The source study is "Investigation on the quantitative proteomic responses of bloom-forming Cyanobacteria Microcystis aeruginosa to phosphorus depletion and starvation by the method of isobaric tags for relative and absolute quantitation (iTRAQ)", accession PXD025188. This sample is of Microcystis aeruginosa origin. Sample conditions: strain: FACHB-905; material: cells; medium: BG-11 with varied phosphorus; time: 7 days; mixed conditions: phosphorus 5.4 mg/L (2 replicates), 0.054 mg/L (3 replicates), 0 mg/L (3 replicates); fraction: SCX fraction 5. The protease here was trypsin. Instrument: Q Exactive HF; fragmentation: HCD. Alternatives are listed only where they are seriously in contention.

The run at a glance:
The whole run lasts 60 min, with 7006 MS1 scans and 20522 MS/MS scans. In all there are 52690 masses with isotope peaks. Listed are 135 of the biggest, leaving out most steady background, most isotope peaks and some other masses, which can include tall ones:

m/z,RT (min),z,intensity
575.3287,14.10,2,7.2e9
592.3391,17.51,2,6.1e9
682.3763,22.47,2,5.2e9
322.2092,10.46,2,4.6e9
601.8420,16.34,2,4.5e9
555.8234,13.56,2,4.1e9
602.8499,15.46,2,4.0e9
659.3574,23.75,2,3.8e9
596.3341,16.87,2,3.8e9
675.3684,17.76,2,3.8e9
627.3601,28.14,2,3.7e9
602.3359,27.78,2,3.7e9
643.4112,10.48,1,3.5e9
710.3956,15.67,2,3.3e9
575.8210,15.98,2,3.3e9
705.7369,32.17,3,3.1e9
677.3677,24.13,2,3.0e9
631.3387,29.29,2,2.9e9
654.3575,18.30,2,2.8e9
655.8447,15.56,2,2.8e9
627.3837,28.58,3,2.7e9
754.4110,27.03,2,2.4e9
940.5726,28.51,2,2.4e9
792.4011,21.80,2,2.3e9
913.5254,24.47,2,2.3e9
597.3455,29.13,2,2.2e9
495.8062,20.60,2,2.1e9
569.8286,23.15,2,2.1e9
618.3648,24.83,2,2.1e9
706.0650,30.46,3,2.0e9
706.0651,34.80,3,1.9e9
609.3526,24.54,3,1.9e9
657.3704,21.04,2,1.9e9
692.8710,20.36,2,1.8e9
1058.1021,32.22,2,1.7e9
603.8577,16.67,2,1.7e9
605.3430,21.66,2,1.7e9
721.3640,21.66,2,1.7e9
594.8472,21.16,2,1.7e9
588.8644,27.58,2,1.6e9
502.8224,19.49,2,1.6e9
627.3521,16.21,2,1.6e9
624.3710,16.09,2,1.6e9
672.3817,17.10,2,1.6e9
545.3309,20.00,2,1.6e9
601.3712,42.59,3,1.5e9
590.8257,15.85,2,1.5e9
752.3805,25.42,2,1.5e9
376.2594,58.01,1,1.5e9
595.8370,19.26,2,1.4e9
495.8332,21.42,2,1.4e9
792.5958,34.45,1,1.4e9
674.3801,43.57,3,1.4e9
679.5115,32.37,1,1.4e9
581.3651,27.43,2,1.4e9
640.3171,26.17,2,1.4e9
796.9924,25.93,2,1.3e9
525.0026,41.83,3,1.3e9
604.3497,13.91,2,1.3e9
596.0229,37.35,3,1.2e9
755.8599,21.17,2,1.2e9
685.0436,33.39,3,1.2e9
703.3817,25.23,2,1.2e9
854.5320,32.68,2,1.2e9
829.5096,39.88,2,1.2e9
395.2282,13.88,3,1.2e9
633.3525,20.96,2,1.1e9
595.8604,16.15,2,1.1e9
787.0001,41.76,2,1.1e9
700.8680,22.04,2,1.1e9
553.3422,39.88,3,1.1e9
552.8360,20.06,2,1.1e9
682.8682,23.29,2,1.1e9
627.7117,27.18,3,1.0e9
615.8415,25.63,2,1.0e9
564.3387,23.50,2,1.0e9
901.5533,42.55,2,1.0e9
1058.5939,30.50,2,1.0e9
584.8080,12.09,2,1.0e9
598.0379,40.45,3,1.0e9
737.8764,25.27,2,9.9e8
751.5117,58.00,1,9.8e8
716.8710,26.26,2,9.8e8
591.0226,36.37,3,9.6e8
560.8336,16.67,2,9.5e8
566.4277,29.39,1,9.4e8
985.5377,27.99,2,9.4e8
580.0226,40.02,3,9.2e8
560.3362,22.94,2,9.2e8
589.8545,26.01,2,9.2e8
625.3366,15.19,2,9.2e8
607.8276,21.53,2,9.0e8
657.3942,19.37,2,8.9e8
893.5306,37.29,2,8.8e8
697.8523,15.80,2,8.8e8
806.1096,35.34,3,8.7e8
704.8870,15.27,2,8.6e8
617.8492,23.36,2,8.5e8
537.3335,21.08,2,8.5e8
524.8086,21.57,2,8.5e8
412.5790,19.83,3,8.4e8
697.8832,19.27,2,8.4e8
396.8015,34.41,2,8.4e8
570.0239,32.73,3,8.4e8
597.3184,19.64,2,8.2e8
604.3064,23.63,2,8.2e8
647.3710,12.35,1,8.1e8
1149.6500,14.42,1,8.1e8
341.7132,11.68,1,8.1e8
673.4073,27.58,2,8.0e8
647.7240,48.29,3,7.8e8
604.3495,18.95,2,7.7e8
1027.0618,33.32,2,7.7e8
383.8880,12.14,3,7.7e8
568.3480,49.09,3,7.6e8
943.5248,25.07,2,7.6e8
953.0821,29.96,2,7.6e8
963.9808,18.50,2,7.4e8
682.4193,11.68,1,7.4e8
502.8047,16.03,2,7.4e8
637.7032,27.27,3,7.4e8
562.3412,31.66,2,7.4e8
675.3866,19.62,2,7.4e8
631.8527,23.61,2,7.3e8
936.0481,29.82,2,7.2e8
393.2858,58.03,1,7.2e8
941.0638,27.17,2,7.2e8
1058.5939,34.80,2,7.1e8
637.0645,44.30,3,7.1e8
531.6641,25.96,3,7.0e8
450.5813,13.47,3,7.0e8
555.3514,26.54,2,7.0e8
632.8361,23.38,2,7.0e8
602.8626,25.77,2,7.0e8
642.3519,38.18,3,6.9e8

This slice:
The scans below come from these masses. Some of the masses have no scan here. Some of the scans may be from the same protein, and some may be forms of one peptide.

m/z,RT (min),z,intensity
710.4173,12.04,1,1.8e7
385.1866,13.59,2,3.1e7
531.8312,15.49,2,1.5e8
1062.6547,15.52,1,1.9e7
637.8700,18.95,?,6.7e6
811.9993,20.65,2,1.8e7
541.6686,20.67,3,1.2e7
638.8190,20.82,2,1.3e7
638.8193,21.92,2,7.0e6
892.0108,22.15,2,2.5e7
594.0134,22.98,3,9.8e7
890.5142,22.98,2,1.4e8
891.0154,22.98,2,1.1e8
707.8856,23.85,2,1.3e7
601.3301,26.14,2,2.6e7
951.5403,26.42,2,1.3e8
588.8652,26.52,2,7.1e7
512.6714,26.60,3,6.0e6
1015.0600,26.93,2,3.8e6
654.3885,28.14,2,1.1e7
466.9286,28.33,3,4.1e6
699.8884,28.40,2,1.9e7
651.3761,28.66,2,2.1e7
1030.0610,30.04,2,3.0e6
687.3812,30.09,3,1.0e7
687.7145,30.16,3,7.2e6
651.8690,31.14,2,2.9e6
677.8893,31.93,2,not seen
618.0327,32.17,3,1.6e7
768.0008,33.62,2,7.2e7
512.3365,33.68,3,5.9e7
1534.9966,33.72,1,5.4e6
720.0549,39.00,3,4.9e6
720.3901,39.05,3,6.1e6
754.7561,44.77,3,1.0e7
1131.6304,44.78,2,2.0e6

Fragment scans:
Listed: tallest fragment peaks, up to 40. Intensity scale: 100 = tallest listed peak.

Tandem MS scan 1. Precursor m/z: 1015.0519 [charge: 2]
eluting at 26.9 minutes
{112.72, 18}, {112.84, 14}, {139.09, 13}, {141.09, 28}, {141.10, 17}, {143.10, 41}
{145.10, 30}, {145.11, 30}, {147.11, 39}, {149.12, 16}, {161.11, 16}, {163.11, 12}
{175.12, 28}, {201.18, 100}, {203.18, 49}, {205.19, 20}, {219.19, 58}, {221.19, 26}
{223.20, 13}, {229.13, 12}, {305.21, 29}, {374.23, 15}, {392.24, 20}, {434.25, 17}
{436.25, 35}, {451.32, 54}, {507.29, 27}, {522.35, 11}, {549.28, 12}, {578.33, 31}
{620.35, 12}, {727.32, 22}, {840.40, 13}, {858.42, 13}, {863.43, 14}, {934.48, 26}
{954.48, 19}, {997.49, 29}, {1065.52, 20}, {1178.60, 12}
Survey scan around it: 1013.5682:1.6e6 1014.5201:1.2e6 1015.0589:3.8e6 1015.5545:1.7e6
Ions assigned: 451.32 [y1], 522.35 [y2], 392.24 [b1], 620.35 [b3], 863.43 [b5], 934.48 [b6], 1065.52 [b7], 1178.60 [b8], 305.21 [intact tag]
Possible peptides:
1. [iTRAQ8plex]-SVENEAMIVETAK[iTRAQ8plex] - near certain, 99%
From: Carboxysome formation protein (ccmA, B0JPE1)

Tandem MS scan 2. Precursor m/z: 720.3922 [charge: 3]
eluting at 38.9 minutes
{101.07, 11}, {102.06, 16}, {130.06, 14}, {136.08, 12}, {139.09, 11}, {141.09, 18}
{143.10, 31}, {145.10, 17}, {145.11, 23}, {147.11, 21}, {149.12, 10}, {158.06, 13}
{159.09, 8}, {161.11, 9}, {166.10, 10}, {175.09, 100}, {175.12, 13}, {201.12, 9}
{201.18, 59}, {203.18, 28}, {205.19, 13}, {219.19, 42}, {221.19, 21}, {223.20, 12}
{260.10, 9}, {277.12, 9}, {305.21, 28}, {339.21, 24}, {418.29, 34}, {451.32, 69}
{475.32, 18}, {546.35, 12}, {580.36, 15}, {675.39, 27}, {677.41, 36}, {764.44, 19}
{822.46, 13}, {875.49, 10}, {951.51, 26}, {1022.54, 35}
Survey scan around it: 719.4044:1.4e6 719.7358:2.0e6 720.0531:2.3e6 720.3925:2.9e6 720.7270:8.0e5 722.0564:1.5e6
Ions assigned: 451.32 [y1], 580.36 [y2], 677.41 [y3], 339.21 [y3²⁺], 764.44 [y4], 102.06 [imm. E], 159.09 [imm. W], 305.21 [intact tag]
Possible peptides:
1. [iTRAQ8plex]-VSAEFEAWGLSPEK[iTRAQ8plex] with an M+1 precursor - toss-up, 60%
From: Carboxysome formation protein (ccmA, B0JPE1), if the peptide is right

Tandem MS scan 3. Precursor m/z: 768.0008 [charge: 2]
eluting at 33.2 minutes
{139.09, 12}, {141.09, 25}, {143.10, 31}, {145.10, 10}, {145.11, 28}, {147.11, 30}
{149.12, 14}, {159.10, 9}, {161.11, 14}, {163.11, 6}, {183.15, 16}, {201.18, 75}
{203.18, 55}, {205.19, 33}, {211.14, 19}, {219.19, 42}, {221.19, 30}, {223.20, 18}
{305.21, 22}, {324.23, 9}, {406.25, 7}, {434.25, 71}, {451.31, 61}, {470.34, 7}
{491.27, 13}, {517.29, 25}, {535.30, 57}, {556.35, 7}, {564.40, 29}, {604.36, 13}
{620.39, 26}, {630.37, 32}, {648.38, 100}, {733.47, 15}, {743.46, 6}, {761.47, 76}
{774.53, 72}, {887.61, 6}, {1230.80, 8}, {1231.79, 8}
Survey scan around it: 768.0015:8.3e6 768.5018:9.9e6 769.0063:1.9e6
Ions assigned: 451.31 [y1], 564.40 [y2], 774.53 [y4], 887.61 [y5], 434.25 [b1], 535.30 [b2], 648.38 [b3], 761.47 [b4], 517.29 [b2-H2O], 630.37 [b3-H2O], 743.46 [b4-H2O], 406.25 [a1], 620.39 [a3], 733.47 [a4], 183.15 [int. IP-CO], 211.14 [int. IP], 324.23 [int. LIP], 305.21 [intact tag]
Possible peptides:
1. [iTRAQ8plex]-ETLIPILK[iTRAQ8plex] - near certain, 99%
From: Hydrogenase subunit of the bidirectional hydrogenase (hoxY, B0JIQ8)

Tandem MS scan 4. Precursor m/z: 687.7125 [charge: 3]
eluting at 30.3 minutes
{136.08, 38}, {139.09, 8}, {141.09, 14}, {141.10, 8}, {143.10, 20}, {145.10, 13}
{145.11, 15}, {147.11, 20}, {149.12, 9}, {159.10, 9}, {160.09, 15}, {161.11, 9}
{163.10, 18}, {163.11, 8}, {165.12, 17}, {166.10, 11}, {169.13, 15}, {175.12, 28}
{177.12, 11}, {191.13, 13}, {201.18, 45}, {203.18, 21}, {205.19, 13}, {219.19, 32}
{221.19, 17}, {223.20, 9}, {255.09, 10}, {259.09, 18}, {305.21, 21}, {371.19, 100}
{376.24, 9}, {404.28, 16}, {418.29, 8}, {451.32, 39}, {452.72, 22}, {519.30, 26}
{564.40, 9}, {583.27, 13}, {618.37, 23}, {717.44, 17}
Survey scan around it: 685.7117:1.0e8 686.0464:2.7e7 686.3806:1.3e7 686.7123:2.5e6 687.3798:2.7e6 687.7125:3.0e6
Ions assigned: 451.32 [y1], 564.40 [y2], 404.28 [b1], 519.30 [b2], 618.37 [b3], 717.44 [b4], 136.08 [imm. Y], 305.21 [intact tag]
Possible peptides:
1. [iTRAQ8plex]-VDVVYSPVGC[Carbamidomethyl]DLK[iTRAQ8plex] with an M+2 precursor - near certain, 99%
From: Hydrogenase subunit of the bidirectional hydrogenase (hoxY, B0JIQ8)

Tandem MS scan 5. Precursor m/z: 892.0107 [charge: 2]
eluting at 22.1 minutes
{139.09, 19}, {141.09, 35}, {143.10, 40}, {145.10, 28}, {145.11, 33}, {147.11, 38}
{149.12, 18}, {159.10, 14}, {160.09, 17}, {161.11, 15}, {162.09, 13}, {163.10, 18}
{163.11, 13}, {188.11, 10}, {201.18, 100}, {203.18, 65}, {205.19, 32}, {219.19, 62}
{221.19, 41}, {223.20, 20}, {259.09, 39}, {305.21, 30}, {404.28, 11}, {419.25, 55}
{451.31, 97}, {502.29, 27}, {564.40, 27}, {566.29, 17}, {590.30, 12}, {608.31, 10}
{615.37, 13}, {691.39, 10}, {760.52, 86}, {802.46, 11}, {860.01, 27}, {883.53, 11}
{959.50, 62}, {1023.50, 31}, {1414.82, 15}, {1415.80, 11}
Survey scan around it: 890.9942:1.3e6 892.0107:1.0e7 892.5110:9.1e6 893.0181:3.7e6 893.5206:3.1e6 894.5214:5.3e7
Ions assigned: 451.31 [y1], 564.40 [y2], 760.52 [y4], 419.25 [b1], 566.29 [b2], 1023.50 [b7], 502.29 [b2-CH4SO], 615.37 [b3-CH4SO], 959.50 [b7-CH4SO], 860.01 [precursor-CH4SO²⁺], 305.21 [intact tag]
Possible peptides:
1. [iTRAQ8plex]-NM[Oxidation]LGTADPVLK[iTRAQ8plex] - near certain, 99%
From: Hydrogenase subunit of the bidirectional hydrogenase (hoxY, B0JIQ8)

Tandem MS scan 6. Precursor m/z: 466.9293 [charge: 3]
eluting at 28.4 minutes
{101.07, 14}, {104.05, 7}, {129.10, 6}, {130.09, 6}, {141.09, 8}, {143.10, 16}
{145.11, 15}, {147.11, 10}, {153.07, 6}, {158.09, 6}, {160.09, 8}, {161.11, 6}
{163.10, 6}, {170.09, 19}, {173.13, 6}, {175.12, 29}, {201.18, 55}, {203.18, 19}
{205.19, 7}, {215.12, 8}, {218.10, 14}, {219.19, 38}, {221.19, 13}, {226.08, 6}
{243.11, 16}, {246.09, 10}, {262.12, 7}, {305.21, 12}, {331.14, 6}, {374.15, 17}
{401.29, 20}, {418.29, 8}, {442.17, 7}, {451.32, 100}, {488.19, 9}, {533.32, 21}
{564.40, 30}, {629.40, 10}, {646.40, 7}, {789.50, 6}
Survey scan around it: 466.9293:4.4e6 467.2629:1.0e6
Ions assigned: 451.32 [y1], 564.40 [y2], 246.09 [b2], 374.15 [b3], 488.19 [b4], 218.10 [a2], 101.07 [imm. Q], 104.05 [imm. M]
Possible peptides:
1. NMQNFSLLK[iTRAQ8plex] - near certain, 99%
From: Carboxysome formation protein (ccmA, B0JPE1)

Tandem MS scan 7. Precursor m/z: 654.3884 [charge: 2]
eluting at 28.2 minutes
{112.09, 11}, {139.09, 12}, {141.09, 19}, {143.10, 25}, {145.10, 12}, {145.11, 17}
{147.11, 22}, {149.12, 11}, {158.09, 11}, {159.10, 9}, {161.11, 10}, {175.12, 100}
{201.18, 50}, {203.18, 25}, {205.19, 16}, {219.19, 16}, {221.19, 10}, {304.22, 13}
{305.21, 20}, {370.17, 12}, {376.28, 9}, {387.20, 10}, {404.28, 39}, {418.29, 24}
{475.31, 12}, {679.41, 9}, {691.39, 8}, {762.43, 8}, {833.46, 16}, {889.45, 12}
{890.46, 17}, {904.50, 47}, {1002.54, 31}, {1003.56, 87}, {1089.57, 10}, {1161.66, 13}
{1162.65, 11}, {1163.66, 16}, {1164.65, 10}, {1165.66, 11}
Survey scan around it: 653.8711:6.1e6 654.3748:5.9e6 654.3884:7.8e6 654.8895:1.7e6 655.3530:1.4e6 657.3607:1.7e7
Ions assigned: 175.12 [y1], 691.39 [y6], 762.43 [y7], 833.46 [y8], 904.50 [y9], 404.28 [b1], 475.31 [b2], 158.09 [y1-NH3], 1003.56 [b8-NH3], 376.28 [a1], 112.09 [imm. R-NH3]
Possible peptides:
1. [iTRAQ8plex]-VAAAGAQFLR - near certain, 99%
From: Carboxysome formation protein (ccmA, B0JPE1)

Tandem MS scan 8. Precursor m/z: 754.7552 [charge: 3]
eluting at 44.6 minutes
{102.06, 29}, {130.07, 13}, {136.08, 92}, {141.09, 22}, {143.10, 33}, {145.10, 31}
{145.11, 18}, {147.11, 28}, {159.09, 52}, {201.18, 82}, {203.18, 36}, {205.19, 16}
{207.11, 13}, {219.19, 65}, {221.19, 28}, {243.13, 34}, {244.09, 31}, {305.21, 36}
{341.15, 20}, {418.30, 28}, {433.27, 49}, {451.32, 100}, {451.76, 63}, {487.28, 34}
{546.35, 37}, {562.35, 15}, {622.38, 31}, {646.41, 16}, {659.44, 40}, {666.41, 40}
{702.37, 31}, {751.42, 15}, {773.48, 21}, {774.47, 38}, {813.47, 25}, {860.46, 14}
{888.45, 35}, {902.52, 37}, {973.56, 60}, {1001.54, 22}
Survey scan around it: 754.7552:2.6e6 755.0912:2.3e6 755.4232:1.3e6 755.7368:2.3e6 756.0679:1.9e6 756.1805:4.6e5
Ions assigned: 451.32 [y1], 666.41 [y3], 813.47 [y4], 433.27 [b1], 546.35 [b2], 659.44 [b3], 773.48 [b4], 902.52 [b5], 973.56 [b6], 562.35 [y2-NH3], 102.06 [imm. E], 136.08 [imm. Y], 305.21 [intact tag]
Possible peptides:
1. [iTRAQ8plex]-QIINEALEAYFSQK[iTRAQ8plex] - near certain, 99%
From: Sulfite reductase [ferredoxin] (sir, B0JW71)

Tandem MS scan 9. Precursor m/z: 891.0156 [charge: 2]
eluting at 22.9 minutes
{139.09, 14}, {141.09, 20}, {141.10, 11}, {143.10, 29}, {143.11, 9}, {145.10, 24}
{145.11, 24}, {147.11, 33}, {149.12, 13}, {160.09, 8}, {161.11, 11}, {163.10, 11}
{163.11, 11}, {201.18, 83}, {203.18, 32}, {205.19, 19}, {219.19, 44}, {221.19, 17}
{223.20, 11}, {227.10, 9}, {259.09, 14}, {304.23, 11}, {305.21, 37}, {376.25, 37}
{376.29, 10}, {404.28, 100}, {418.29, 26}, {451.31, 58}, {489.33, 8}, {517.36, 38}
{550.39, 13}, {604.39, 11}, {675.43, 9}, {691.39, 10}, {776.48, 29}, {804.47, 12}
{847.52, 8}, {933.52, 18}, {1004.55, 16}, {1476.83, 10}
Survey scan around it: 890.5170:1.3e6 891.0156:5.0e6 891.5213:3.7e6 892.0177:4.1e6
Ions assigned: 451.31 [y1], 550.39 [y2], 776.48 [y4], 847.52 [y5], 404.28 [b1], 517.36 [b2], 604.39 [b3], 675.43 [b4], 804.47 [b5], 933.52 [b6], 1004.55 [b7], 376.29 [a1], 305.21 [intact tag]
Possible peptides:
1. [iTRAQ8plex]-VISAEEAPEVK[iTRAQ8plex] with an M+1 precursor - near certain, 99%
From: Sulfite reductase [ferredoxin] (sir, B0JW71)

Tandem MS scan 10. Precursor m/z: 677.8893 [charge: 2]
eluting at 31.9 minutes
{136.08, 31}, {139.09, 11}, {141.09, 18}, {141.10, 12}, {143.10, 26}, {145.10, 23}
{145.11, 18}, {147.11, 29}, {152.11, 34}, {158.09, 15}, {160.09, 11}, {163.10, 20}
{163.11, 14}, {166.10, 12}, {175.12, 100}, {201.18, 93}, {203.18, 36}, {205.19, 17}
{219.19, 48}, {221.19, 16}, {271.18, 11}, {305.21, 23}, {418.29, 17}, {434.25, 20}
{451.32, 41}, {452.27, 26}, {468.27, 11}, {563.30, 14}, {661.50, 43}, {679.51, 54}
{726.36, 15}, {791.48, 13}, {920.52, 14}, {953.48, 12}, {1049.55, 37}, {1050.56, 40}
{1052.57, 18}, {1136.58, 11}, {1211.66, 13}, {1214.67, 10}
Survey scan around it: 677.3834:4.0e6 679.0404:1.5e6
Ions assigned: 175.12 [y1], 791.48 [y6], 920.52 [y7], 434.25 [b1], 563.30 [b2], 726.36 [b3], 953.48 [b5], 158.09 [y1-NH3], 271.18 [y2-NH3], 1049.55 [b6-NH3], 136.08 [imm. Y], 305.21 [intact tag], 1050.56 [b6-NH3 isotope]
Possible peptides:
1. [iTRAQ8plex]-EEYLNLIR with an M+1 precursor - near certain, 99%
From: GTP cyclohydrolase 1 (folE, B0JNJ5)

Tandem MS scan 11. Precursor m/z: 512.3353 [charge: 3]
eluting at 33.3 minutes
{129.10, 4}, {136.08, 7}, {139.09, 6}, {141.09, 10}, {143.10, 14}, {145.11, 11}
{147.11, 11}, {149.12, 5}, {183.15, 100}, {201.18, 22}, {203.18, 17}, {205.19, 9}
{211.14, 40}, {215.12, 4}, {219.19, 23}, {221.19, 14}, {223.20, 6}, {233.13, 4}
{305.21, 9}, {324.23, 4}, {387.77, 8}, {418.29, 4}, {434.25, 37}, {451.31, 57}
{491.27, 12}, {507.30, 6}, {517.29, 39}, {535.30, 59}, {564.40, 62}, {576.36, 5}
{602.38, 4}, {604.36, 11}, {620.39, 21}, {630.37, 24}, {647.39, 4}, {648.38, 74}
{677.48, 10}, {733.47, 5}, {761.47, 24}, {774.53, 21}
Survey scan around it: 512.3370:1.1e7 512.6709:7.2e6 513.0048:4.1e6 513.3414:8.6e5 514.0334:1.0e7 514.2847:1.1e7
Same neutral mass as scan 3, in a different charge state and at about the same time. Recurring here: scan 3's b1, b2, b3, b4, y1, y2 and y4.
Ions assigned: 451.31 [y1], 564.40 [y2], 677.48 [y3], 774.53 [y4], 387.77 [y4²⁺], 434.25 [b1], 535.30 [b2], 648.38 [b3], 761.47 [b4], 517.29 [b2-H2O], 630.37 [b3-H2O], 507.30 [a2], 620.39 [a3], 733.47 [a4], 183.15 [int. IP-CO], 211.14 [int. IP], 324.23 [int. LIP], 305.21 [intact tag]
Possible peptides:
1. [iTRAQ8plex]-ETLIPILK[iTRAQ8plex] - near certain, 99%
From: Hydrogenase subunit of the bidirectional hydrogenase (hoxY, B0JIQ8)

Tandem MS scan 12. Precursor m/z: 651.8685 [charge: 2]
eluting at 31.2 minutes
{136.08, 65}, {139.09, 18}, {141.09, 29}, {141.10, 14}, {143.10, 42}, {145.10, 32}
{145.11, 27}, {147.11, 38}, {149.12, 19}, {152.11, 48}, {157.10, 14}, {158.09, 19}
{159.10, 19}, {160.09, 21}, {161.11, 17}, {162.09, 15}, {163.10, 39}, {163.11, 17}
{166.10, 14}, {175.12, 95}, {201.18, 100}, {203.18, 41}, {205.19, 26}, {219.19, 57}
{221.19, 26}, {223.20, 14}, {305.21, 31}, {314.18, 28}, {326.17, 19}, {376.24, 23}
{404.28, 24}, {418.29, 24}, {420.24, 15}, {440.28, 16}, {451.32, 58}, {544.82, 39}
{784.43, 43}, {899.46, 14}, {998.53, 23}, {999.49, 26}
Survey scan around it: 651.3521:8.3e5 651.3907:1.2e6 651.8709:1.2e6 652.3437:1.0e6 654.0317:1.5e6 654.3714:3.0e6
Ions assigned: 175.12 [y1], 784.43 [y6], 899.46 [y7], 404.28 [b1], 158.09 [y1-NH3], 136.08 [imm. Y]
Possible peptides:
1. [iTRAQ8plex]-VN[Deamidated]AVLYYR - toss-up, 45%
From: Erthyrocyte band 7 integral membrane protein (MAE_46250, B0JUJ9), if the peptide is right

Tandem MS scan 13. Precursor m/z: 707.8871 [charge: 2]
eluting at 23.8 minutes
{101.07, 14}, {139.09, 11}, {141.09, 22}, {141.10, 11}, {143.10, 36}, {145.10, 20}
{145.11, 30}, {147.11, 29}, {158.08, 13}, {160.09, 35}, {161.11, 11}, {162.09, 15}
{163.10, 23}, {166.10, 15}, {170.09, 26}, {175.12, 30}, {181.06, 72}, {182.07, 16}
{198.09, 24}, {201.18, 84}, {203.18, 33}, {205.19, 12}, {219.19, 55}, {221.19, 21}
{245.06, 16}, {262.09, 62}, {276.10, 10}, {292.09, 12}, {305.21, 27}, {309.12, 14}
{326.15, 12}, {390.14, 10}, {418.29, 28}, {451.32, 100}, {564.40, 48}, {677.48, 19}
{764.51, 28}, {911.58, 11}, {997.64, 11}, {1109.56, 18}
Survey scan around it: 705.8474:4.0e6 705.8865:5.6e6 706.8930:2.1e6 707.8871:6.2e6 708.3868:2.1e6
Compared with scan 6, the neutral mass is about 15.99 Da heavier. Shared peaks include scan 6's y1 and y2. Moved by the same mass: scan 6's b2 to 262.09, b3 to 390.14.
Ions assigned: 451.32 [y1], 564.40 [y2], 677.48 [y3], 764.51 [y4], 911.58 [y5], 262.09 [b2], 390.14 [b3], 198.09 [b2-CH4SO], 245.06 [b2-NH3], 326.15 [b3-CH4SO], 101.07 [imm. Q], 305.21 [intact tag]
Possible peptides:
1. NM[Oxidation]QNFSLLK[iTRAQ8plex] - near certain, 99%
From: Carboxysome formation protein (ccmA, B0JPE1)

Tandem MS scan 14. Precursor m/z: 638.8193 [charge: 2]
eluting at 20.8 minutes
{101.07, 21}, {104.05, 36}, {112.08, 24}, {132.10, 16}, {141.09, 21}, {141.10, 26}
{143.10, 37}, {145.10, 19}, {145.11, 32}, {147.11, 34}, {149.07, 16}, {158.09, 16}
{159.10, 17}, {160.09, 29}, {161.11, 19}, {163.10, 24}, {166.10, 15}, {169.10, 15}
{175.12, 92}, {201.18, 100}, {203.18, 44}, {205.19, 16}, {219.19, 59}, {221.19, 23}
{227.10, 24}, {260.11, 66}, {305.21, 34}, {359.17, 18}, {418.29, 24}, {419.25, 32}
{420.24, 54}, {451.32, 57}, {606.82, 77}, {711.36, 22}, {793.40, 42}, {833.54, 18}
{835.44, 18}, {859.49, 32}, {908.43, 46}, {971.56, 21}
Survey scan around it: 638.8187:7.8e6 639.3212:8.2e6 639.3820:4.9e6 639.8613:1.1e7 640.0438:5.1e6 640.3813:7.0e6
Ions assigned: 175.12 [y1], 420.24 [b1], 711.36 [b3], 158.09 [y1-NH3], 793.40 [y6-CH4SO], 606.82 [precursor-CH4SO²⁺], 101.07 [imm. Q], 104.05 [imm. M]
Possible peptides:
1. [iTRAQ8plex]-DYQM[Oxidation]MLR - toss-up, 60%
2. [iTRAQ8plex]-DYQMM[Oxidation]LR - long shot, 30%
Too few site-determining ions to place the modification firmly.
From: Sulfite reductase [ferredoxin] (sir, B0JW71)

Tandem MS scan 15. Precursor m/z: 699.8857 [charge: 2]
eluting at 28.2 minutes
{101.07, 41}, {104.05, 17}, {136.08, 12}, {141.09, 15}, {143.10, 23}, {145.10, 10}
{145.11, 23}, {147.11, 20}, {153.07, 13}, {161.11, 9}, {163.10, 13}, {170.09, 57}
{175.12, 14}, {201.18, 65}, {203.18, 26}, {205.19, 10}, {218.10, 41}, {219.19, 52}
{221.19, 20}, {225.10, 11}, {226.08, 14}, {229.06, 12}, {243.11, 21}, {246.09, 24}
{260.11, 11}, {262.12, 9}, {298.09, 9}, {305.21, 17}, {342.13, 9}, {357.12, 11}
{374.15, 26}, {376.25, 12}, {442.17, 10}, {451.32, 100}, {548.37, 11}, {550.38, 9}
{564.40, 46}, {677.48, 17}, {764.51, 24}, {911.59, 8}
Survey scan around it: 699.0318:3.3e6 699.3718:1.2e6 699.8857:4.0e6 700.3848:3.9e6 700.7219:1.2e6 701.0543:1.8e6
Same neutral mass as scan 6, at another charge and at about the same time. The peaks in common include scan 6's b2, b3, y1 and y2.
Ions assigned: 451.32 [y1], 564.40 [y2], 677.48 [y3], 764.51 [y4], 911.59 [y5], 246.09 [b2], 374.15 [b3], 229.06 [b2-NH3], 357.12 [b3-NH3], 218.10 [a2], 101.07 [imm. Q], 104.05 [imm. M], 305.21 [intact tag]
Possible peptides:
1. NMQNFSLLK[iTRAQ8plex] - near certain, 99%
From: Carboxysome formation protein (ccmA, B0JPE1)

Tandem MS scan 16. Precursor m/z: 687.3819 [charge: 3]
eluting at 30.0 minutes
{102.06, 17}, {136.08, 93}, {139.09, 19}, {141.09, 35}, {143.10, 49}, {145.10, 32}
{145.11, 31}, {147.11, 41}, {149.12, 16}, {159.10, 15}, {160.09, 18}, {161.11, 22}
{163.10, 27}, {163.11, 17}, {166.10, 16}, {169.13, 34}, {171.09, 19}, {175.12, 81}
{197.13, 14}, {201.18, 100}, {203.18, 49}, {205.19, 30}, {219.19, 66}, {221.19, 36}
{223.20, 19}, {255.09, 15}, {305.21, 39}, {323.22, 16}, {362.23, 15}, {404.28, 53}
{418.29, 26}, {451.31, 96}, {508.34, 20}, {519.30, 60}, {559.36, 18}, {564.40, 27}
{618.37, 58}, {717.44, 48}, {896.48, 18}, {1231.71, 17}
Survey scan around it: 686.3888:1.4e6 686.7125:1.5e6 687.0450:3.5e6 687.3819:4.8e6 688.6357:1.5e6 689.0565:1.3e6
Ions assigned: 451.31 [y1], 564.40 [y2], 896.48 [y5], 404.28 [b1], 519.30 [b2], 618.37 [b3], 717.44 [b4], 136.08 [imm. Y], 305.21 [intact tag]
Possible peptides:
1. [iTRAQ8plex]-VDVVYSPVGC[Carbamidomethyl]DLK[iTRAQ8plex] with an M+1 precursor - near certain, 99%
From: Hydrogenase subunit of the bidirectional hydrogenase (hoxY, B0JIQ8)

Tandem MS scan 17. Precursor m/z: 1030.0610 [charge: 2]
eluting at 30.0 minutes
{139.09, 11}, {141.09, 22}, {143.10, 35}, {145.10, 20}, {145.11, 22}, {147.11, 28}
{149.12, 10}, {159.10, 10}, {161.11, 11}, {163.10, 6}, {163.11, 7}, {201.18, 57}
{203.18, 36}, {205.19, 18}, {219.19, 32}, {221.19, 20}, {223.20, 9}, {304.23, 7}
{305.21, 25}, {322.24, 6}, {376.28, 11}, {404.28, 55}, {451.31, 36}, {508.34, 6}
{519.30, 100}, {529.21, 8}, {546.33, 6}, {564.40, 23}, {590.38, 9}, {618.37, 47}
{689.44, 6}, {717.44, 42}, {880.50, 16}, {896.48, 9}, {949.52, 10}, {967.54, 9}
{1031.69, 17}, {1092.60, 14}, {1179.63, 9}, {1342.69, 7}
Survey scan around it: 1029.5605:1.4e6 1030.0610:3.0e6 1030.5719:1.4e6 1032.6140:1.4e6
Ions assigned: 451.31 [y1], 564.40 [y2], 896.48 [y5], 1092.60 [y7], 1179.63 [y8], 1342.69 [y9], 404.28 [b1], 519.30 [b2], 618.37 [b3], 717.44 [b4], 880.50 [b5], 967.54 [b6], 949.52 [b6-H2O], 376.28 [a1], 590.38 [a3], 689.44 [a4], 529.21 [int. PVGC[Carbamidomethyl]D], 305.21 [intact tag]
Possible peptides:
1. [iTRAQ8plex]-VDVVYSPVGC[Carbamidomethyl]DLK[iTRAQ8plex] - very likely, 90%
From: Hydrogenase subunit of the bidirectional hydrogenase (hoxY, B0JIQ8)

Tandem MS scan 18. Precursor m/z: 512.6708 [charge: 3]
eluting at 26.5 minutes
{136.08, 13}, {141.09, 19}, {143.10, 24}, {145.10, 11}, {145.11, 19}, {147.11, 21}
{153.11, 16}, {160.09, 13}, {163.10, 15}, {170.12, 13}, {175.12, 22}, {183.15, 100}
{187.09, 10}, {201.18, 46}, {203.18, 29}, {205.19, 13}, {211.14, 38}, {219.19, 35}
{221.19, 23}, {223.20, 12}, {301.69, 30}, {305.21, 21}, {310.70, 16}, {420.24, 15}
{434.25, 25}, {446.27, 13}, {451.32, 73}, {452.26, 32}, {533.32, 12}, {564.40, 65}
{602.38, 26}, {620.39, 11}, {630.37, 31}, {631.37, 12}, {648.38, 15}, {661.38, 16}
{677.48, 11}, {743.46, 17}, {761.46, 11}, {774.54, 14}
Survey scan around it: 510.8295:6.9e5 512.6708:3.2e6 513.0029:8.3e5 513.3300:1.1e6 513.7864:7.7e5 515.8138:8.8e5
Ions assigned: 451.32 [y1], 564.40 [y2], 677.48 [y3], 774.54 [y4], 434.25 [b1], 648.38 [b3], 761.46 [b4], 630.37 [b3-H2O], 743.46 [b4-H2O], 620.39 [a3], 305.21 [intact tag]
Possible peptides:
1. [iTRAQ8plex]-ETLIPILK[iTRAQ8plex] with an M+1 precursor - near certain, 99%
From: Hydrogenase subunit of the bidirectional hydrogenase (hoxY, B0JIQ8)

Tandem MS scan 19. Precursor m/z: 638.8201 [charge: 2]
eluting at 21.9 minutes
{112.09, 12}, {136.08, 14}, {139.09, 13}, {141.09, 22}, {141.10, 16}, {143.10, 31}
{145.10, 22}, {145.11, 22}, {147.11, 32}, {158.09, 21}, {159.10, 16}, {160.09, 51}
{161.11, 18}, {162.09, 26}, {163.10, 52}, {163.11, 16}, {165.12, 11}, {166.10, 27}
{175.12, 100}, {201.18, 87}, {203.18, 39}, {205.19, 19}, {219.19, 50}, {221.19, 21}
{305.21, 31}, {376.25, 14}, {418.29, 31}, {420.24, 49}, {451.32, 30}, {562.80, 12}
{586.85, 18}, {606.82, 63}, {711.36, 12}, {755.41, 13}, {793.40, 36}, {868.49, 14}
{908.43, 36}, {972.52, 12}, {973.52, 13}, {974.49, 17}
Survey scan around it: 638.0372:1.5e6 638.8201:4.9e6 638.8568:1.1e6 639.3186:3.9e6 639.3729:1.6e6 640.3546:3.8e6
Ions assigned: 175.12 [y1], 420.24 [b1], 711.36 [b3], 158.09 [y1-NH3], 793.40 [y6-CH4SO], 606.82 [precursor-CH4SO²⁺], 112.09 [imm. R-NH3], 136.08 [imm. Y]
Possible peptides:
1. [iTRAQ8plex]-DYQM[Oxidation]MLR - likely, 65%
2. [iTRAQ8plex]-DYQMM[Oxidation]LR - long shot, 30%
Too few site-determining ions to place the modification firmly.
From: Sulfite reductase [ferredoxin] (sir, B0JW71)

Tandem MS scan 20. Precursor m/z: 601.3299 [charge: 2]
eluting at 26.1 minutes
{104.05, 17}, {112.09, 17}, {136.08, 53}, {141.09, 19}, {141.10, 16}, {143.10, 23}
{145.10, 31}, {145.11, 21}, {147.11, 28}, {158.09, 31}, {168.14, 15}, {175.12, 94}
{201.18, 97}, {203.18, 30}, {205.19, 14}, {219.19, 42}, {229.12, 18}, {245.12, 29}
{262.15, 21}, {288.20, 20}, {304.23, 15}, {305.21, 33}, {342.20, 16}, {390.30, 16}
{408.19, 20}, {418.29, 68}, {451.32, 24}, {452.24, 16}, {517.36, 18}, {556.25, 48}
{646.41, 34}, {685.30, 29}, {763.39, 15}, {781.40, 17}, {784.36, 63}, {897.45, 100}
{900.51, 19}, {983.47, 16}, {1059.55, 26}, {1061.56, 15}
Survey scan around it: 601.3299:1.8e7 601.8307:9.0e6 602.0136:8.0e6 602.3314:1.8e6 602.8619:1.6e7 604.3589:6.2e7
Ions assigned: 175.12 [y1], 262.15 [y2], 556.25 [y4], 685.30 [y5], 784.36 [y6], 418.29 [b1], 517.36 [b2], 646.41 [b3], 158.09 [y1-NH3], 245.12 [y2-NH3], 408.19 [y3-NH3], 390.30 [a1], 229.12 [int. VE], 104.05 [imm. M], 112.09 [imm. R-NH3], 136.08 [imm. Y], 305.21 [intact tag]
Possible peptides:
1. [iTRAQ8plex]-IVEMYSR - near certain, 99%
From: GTP cyclohydrolase 1 (folE, B0JNJ5)

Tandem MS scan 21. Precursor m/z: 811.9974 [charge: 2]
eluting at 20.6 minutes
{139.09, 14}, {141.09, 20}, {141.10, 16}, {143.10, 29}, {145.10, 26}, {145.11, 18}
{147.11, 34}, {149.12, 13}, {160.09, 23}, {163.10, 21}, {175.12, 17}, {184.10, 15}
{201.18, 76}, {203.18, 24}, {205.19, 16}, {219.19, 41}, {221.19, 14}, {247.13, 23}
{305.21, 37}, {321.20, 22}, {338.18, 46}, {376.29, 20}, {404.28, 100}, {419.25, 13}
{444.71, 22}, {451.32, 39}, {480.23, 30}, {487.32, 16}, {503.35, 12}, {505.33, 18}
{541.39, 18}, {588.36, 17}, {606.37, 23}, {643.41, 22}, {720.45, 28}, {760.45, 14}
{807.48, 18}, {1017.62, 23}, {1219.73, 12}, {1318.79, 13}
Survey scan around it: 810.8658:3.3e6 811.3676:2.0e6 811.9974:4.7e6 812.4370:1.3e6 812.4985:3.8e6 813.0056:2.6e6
Ions assigned: 451.32 [y1], 720.45 [y4], 807.48 [y5], 1017.62 [y7], 1219.73 [y9], 404.28 [b1], 505.33 [b2], 606.37 [b3], 487.32 [b2-H2O], 588.36 [b3-H2O], 376.29 [a1], 305.21 [intact tag]
Possible peptides:
1. [iTRAQ8plex]-VTTPISPTAK[iTRAQ8plex] - near certain, 99%
From: Sulfite reductase [ferredoxin] (sir, B0JW71)

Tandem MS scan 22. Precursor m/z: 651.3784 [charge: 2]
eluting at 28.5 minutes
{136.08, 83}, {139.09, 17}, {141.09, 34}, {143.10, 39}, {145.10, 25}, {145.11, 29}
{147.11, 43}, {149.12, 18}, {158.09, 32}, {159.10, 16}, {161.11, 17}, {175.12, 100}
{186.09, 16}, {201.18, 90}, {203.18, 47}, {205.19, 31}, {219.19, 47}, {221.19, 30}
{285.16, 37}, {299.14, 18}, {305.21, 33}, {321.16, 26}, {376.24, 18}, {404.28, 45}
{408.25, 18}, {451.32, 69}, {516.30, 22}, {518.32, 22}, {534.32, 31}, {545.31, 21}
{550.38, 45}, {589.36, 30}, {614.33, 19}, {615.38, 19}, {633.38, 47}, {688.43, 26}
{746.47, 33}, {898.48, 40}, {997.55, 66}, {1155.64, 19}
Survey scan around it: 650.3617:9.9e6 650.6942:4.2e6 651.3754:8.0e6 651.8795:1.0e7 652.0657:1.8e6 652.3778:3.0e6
Ions assigned: 175.12 [y1], 614.33 [y4], 898.48 [y7], 404.28 [b1], 518.32 [b2], 589.36 [b3], 688.43 [b4], 158.09 [y1-NH3], 321.16 [y2-NH3], 285.16 [int. NAV], 136.08 [imm. Y]
Possible peptides:
1. [iTRAQ8plex]-VNAVLYYR - near certain, 99%
From: Erthyrocyte band 7 integral membrane protein (MAE_46250, B0JUJ9)

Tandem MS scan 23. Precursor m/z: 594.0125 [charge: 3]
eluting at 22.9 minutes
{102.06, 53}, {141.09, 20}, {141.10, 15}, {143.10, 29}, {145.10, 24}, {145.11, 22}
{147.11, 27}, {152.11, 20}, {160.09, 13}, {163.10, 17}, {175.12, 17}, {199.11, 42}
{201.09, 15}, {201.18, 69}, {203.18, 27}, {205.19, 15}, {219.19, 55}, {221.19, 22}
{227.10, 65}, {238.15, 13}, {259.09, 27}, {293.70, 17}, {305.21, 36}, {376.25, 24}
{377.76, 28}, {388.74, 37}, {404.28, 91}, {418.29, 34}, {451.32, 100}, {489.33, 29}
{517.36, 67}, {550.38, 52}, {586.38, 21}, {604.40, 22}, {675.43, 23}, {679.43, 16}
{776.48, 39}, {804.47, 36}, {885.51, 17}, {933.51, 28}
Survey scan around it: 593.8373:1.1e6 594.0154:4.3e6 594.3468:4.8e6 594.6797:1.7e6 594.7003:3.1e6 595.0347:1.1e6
Ions assigned: 451.32 [y1], 550.38 [y2], 679.43 [y3], 776.48 [y4], 388.74 [y4²⁺], 404.28 [b1], 517.36 [b2], 604.40 [b3], 675.43 [b4], 804.47 [b5], 933.51 [b6], 586.38 [b3-H2O], 199.11 [int. PE-CO], 201.09 [int. AE], 227.10 [int. PE], 259.09 [int. EE], 102.06 [imm. E], 305.21 [intact tag]
Possible peptides:
1. [iTRAQ8plex]-VISAEEAPEVK[iTRAQ8plex] - near certain, 99%
From: Sulfite reductase [ferredoxin] (sir, B0JW71)

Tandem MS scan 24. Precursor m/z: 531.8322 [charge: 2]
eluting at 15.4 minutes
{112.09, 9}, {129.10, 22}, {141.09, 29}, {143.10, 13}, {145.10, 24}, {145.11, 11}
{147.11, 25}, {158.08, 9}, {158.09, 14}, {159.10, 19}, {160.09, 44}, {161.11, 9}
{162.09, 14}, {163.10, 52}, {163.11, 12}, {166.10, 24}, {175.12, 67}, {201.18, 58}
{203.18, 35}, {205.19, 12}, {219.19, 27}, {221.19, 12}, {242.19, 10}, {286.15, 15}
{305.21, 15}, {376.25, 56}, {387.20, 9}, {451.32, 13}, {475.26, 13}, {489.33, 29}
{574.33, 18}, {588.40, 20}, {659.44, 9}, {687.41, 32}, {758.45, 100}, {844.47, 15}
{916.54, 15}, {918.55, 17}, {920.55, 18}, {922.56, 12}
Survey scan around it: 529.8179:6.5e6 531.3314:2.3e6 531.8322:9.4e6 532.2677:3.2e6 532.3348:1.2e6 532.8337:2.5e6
Ions assigned: 175.12 [y1], 475.26 [y4], 574.33 [y5], 687.41 [y6], 376.25 [b1], 489.33 [b2], 588.40 [b3], 659.44 [b4], 158.09 [y1-NH3], 286.15 [y2-NH3], 387.20 [y3-NH3], 112.09 [imm. R-NH3]
Possible peptides:
1. [iTRAQ8plex]-AIVATQR - near certain, 99%
From: Sulfite reductase [ferredoxin] (sir, B0JW71)

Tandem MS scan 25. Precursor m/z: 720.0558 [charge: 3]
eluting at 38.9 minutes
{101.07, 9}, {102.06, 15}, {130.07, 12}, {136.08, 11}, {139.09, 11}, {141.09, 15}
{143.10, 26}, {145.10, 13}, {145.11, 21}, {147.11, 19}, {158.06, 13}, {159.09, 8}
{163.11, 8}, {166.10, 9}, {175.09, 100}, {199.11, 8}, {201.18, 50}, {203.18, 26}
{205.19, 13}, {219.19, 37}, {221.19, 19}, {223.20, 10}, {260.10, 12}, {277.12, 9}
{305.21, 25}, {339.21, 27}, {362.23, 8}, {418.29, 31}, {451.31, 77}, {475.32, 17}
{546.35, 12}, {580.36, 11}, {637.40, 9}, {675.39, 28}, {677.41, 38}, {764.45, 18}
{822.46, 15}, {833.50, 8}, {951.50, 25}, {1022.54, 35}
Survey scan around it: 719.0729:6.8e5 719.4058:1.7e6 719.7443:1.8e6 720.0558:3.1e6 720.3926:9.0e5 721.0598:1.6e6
Ions assigned: 451.31 [y1], 580.36 [y2], 677.41 [y3], 339.21 [y3²⁺], 764.45 [y4], 102.06 [imm. E], 159.09 [imm. W], 305.21 [intact tag]
Possible peptides:
1. [iTRAQ8plex]-VSAEFEAWGLSPEK[iTRAQ8plex] - toss-up, 50%
From: Carboxysome formation protein (ccmA, B0JPE1), if the peptide is right

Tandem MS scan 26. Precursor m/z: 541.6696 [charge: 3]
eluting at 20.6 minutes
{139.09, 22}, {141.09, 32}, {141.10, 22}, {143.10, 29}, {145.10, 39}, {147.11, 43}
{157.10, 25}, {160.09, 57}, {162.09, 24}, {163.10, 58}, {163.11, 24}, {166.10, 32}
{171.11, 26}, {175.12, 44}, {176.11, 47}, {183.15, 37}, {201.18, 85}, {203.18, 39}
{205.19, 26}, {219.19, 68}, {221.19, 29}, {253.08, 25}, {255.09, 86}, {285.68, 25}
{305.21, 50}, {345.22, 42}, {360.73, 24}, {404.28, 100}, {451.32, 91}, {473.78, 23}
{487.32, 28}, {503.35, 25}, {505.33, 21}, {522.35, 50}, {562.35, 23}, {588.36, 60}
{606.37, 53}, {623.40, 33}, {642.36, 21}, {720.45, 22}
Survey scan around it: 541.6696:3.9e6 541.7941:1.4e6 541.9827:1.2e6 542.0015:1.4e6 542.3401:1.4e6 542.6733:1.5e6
The same neutral mass as scan 21, in a different charge state and at about the same time. Shared peaks include that scan's b1, b2, b3, y1 and y4.
Ions assigned: 451.32 [y1], 522.35 [y2], 623.40 [y3], 720.45 [y4], 360.73 [y4²⁺], 404.28 [b1], 505.33 [b2], 606.37 [b3], 487.32 [b2-H2O], 588.36 [b3-H2O], 305.21 [intact tag]
Possible peptides:
1. [iTRAQ8plex]-VTTPISPTAK[iTRAQ8plex] - near certain, 99%
From: Sulfite reductase [ferredoxin] (sir, B0JW71)

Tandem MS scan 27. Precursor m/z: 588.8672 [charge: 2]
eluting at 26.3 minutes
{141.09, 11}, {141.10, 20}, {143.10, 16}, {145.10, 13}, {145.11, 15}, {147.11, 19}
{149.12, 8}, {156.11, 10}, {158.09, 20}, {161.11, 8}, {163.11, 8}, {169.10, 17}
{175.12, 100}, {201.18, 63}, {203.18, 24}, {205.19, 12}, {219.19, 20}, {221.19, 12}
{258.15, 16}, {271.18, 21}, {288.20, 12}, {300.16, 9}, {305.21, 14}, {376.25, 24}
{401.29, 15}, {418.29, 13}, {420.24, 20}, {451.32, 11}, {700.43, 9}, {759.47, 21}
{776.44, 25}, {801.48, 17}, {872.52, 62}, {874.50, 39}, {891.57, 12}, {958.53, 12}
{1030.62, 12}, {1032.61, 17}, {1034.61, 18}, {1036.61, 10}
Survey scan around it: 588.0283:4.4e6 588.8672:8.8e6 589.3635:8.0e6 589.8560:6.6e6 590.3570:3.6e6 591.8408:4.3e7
Ions assigned: 175.12 [y1], 288.20 [y2], 401.29 [y3], 700.43 [y6], 801.48 [y7], 376.25 [b1], 776.44 [b5], 158.09 [y1-NH3], 271.18 [y2-NH3], 300.16 [int. LGE]
Possible peptides:
1. [iTRAQ8plex]-ATLGEIIR - likely, 80%
From: Sulfite reductase [ferredoxin] (sir, B0JW71), if the peptide is right

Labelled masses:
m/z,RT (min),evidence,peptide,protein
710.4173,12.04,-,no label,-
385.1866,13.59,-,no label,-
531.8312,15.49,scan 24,[iTRAQ8plex]-AIVATQR,sir
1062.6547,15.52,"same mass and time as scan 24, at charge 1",[iTRAQ8plex]-AIVATQR,sir
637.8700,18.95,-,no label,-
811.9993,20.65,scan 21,[iTRAQ8plex]-VTTPISPTAK[iTRAQ8plex],sir
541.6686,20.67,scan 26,[iTRAQ8plex]-VTTPISPTAK[iTRAQ8plex],sir
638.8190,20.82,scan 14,[iTRAQ8plex]-DYQM[Oxidation]MLR (site uncertain),sir
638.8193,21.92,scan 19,[iTRAQ8plex]-DYQM[Oxidation]MLR (site uncertain),sir
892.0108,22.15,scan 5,[iTRAQ8plex]-NM[Oxidation]LGTADPVLK[iTRAQ8plex],hoxY
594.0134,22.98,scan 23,[iTRAQ8plex]-VISAEEAPEVK[iTRAQ8plex],sir
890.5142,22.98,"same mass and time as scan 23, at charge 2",[iTRAQ8plex]-VISAEEAPEVK[iTRAQ8plex],sir
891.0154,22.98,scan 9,[iTRAQ8plex]-VISAEEAPEVK[iTRAQ8plex] with an M+1 precursor,sir
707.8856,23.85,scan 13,NM[Oxidation]QNFSLLK[iTRAQ8plex],ccmA
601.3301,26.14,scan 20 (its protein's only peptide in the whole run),[iTRAQ8plex]-IVEMYSR,folE (rests on one peptide)
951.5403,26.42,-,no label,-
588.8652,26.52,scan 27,[iTRAQ8plex]-ATLGEIIR (uncertain),"sir, if the peptide is right"
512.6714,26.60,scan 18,[iTRAQ8plex]-ETLIPILK[iTRAQ8plex] with an M+1 precursor,hoxY
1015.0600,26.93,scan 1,[iTRAQ8plex]-SVENEAMIVETAK[iTRAQ8plex],ccmA
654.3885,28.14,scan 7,[iTRAQ8plex]-VAAAGAQFLR,ccmA
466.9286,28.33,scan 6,NMQNFSLLK[iTRAQ8plex],ccmA
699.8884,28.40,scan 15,NMQNFSLLK[iTRAQ8plex],ccmA
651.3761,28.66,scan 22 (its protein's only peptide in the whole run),[iTRAQ8plex]-VNAVLYYR,Erthyrocyte band 7 integral membrane protein (B0JUJ9) (rests on one peptide)
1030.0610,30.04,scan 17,[iTRAQ8plex]-VDVVYSPVGC[Carbamidomethyl]DLK[iTRAQ8plex],hoxY
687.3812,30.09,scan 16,[iTRAQ8plex]-VDVVYSPVGC[Carbamidomethyl]DLK[iTRAQ8plex] with an M+1 precursor,hoxY
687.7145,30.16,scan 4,[iTRAQ8plex]-VDVVYSPVGC[Carbamidomethyl]DLK[iTRAQ8plex] with an M+2 precursor,hoxY
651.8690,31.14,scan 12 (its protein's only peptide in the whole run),[iTRAQ8plex]-VN[Deamidated]AVLYYR (only a guess),"Erthyrocyte band 7 integral membrane protein (B0JUJ9), if the peptide is right (rests on one peptide)"
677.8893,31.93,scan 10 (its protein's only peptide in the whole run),[iTRAQ8plex]-EEYLNLIR with an M+1 precursor,folE (rests on one peptide)
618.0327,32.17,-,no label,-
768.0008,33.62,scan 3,[iTRAQ8plex]-ETLIPILK[iTRAQ8plex],hoxY
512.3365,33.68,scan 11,[iTRAQ8plex]-ETLIPILK[iTRAQ8plex],hoxY
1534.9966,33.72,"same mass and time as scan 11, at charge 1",[iTRAQ8plex]-ETLIPILK[iTRAQ8plex],hoxY
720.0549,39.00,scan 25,[iTRAQ8plex]-VSAEFEAWGLSPEK[iTRAQ8plex] (uncertain),"ccmA, if the peptide is right"
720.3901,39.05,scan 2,[iTRAQ8plex]-VSAEFEAWGLSPEK[iTRAQ8plex] with an M+1 precursor (uncertain),"ccmA, if the peptide is right"
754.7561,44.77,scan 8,[iTRAQ8plex]-QIINEALEAYFSQK[iTRAQ8plex],sir
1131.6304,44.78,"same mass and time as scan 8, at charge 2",[iTRAQ8plex]-QIINEALEAYFSQK[iTRAQ8plex],sir

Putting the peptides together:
- Scans 1, 6, 7, 13 and 15: 3 peptides of Carboxysome formation protein (ccmA, B0JPE1). These scans cover residues 110-122, 124-133 and 194-202 of its 351 residues. Scans 2 and 25 may belong here too.
- Scans 3, 4, 5, 11, 16, 17 and 18: 3 peptides of Hydrogenase subunit of the bidirectional hydrogenase (hoxY, B0JIQ8). These scans cover residues 35-47, 98-108 and 160-167 of its 182 residues.
- Scans 8, 9, 14, 19, 21, 23, 24 and 26: 5 peptides of Sulfite reductase [ferredoxin] (sir, B0JW71). These scans cover residues 2-11, 69-75, 190-200, 302-308 and 631-644 of its 645 residues. Scan 27 may belong here too.
- Scans 10 and 20: 2 peptides of GTP cyclohydrolase 1 (folE, B0JNJ5). These scans cover residues 148-154 and 219-226 of its 232 residues.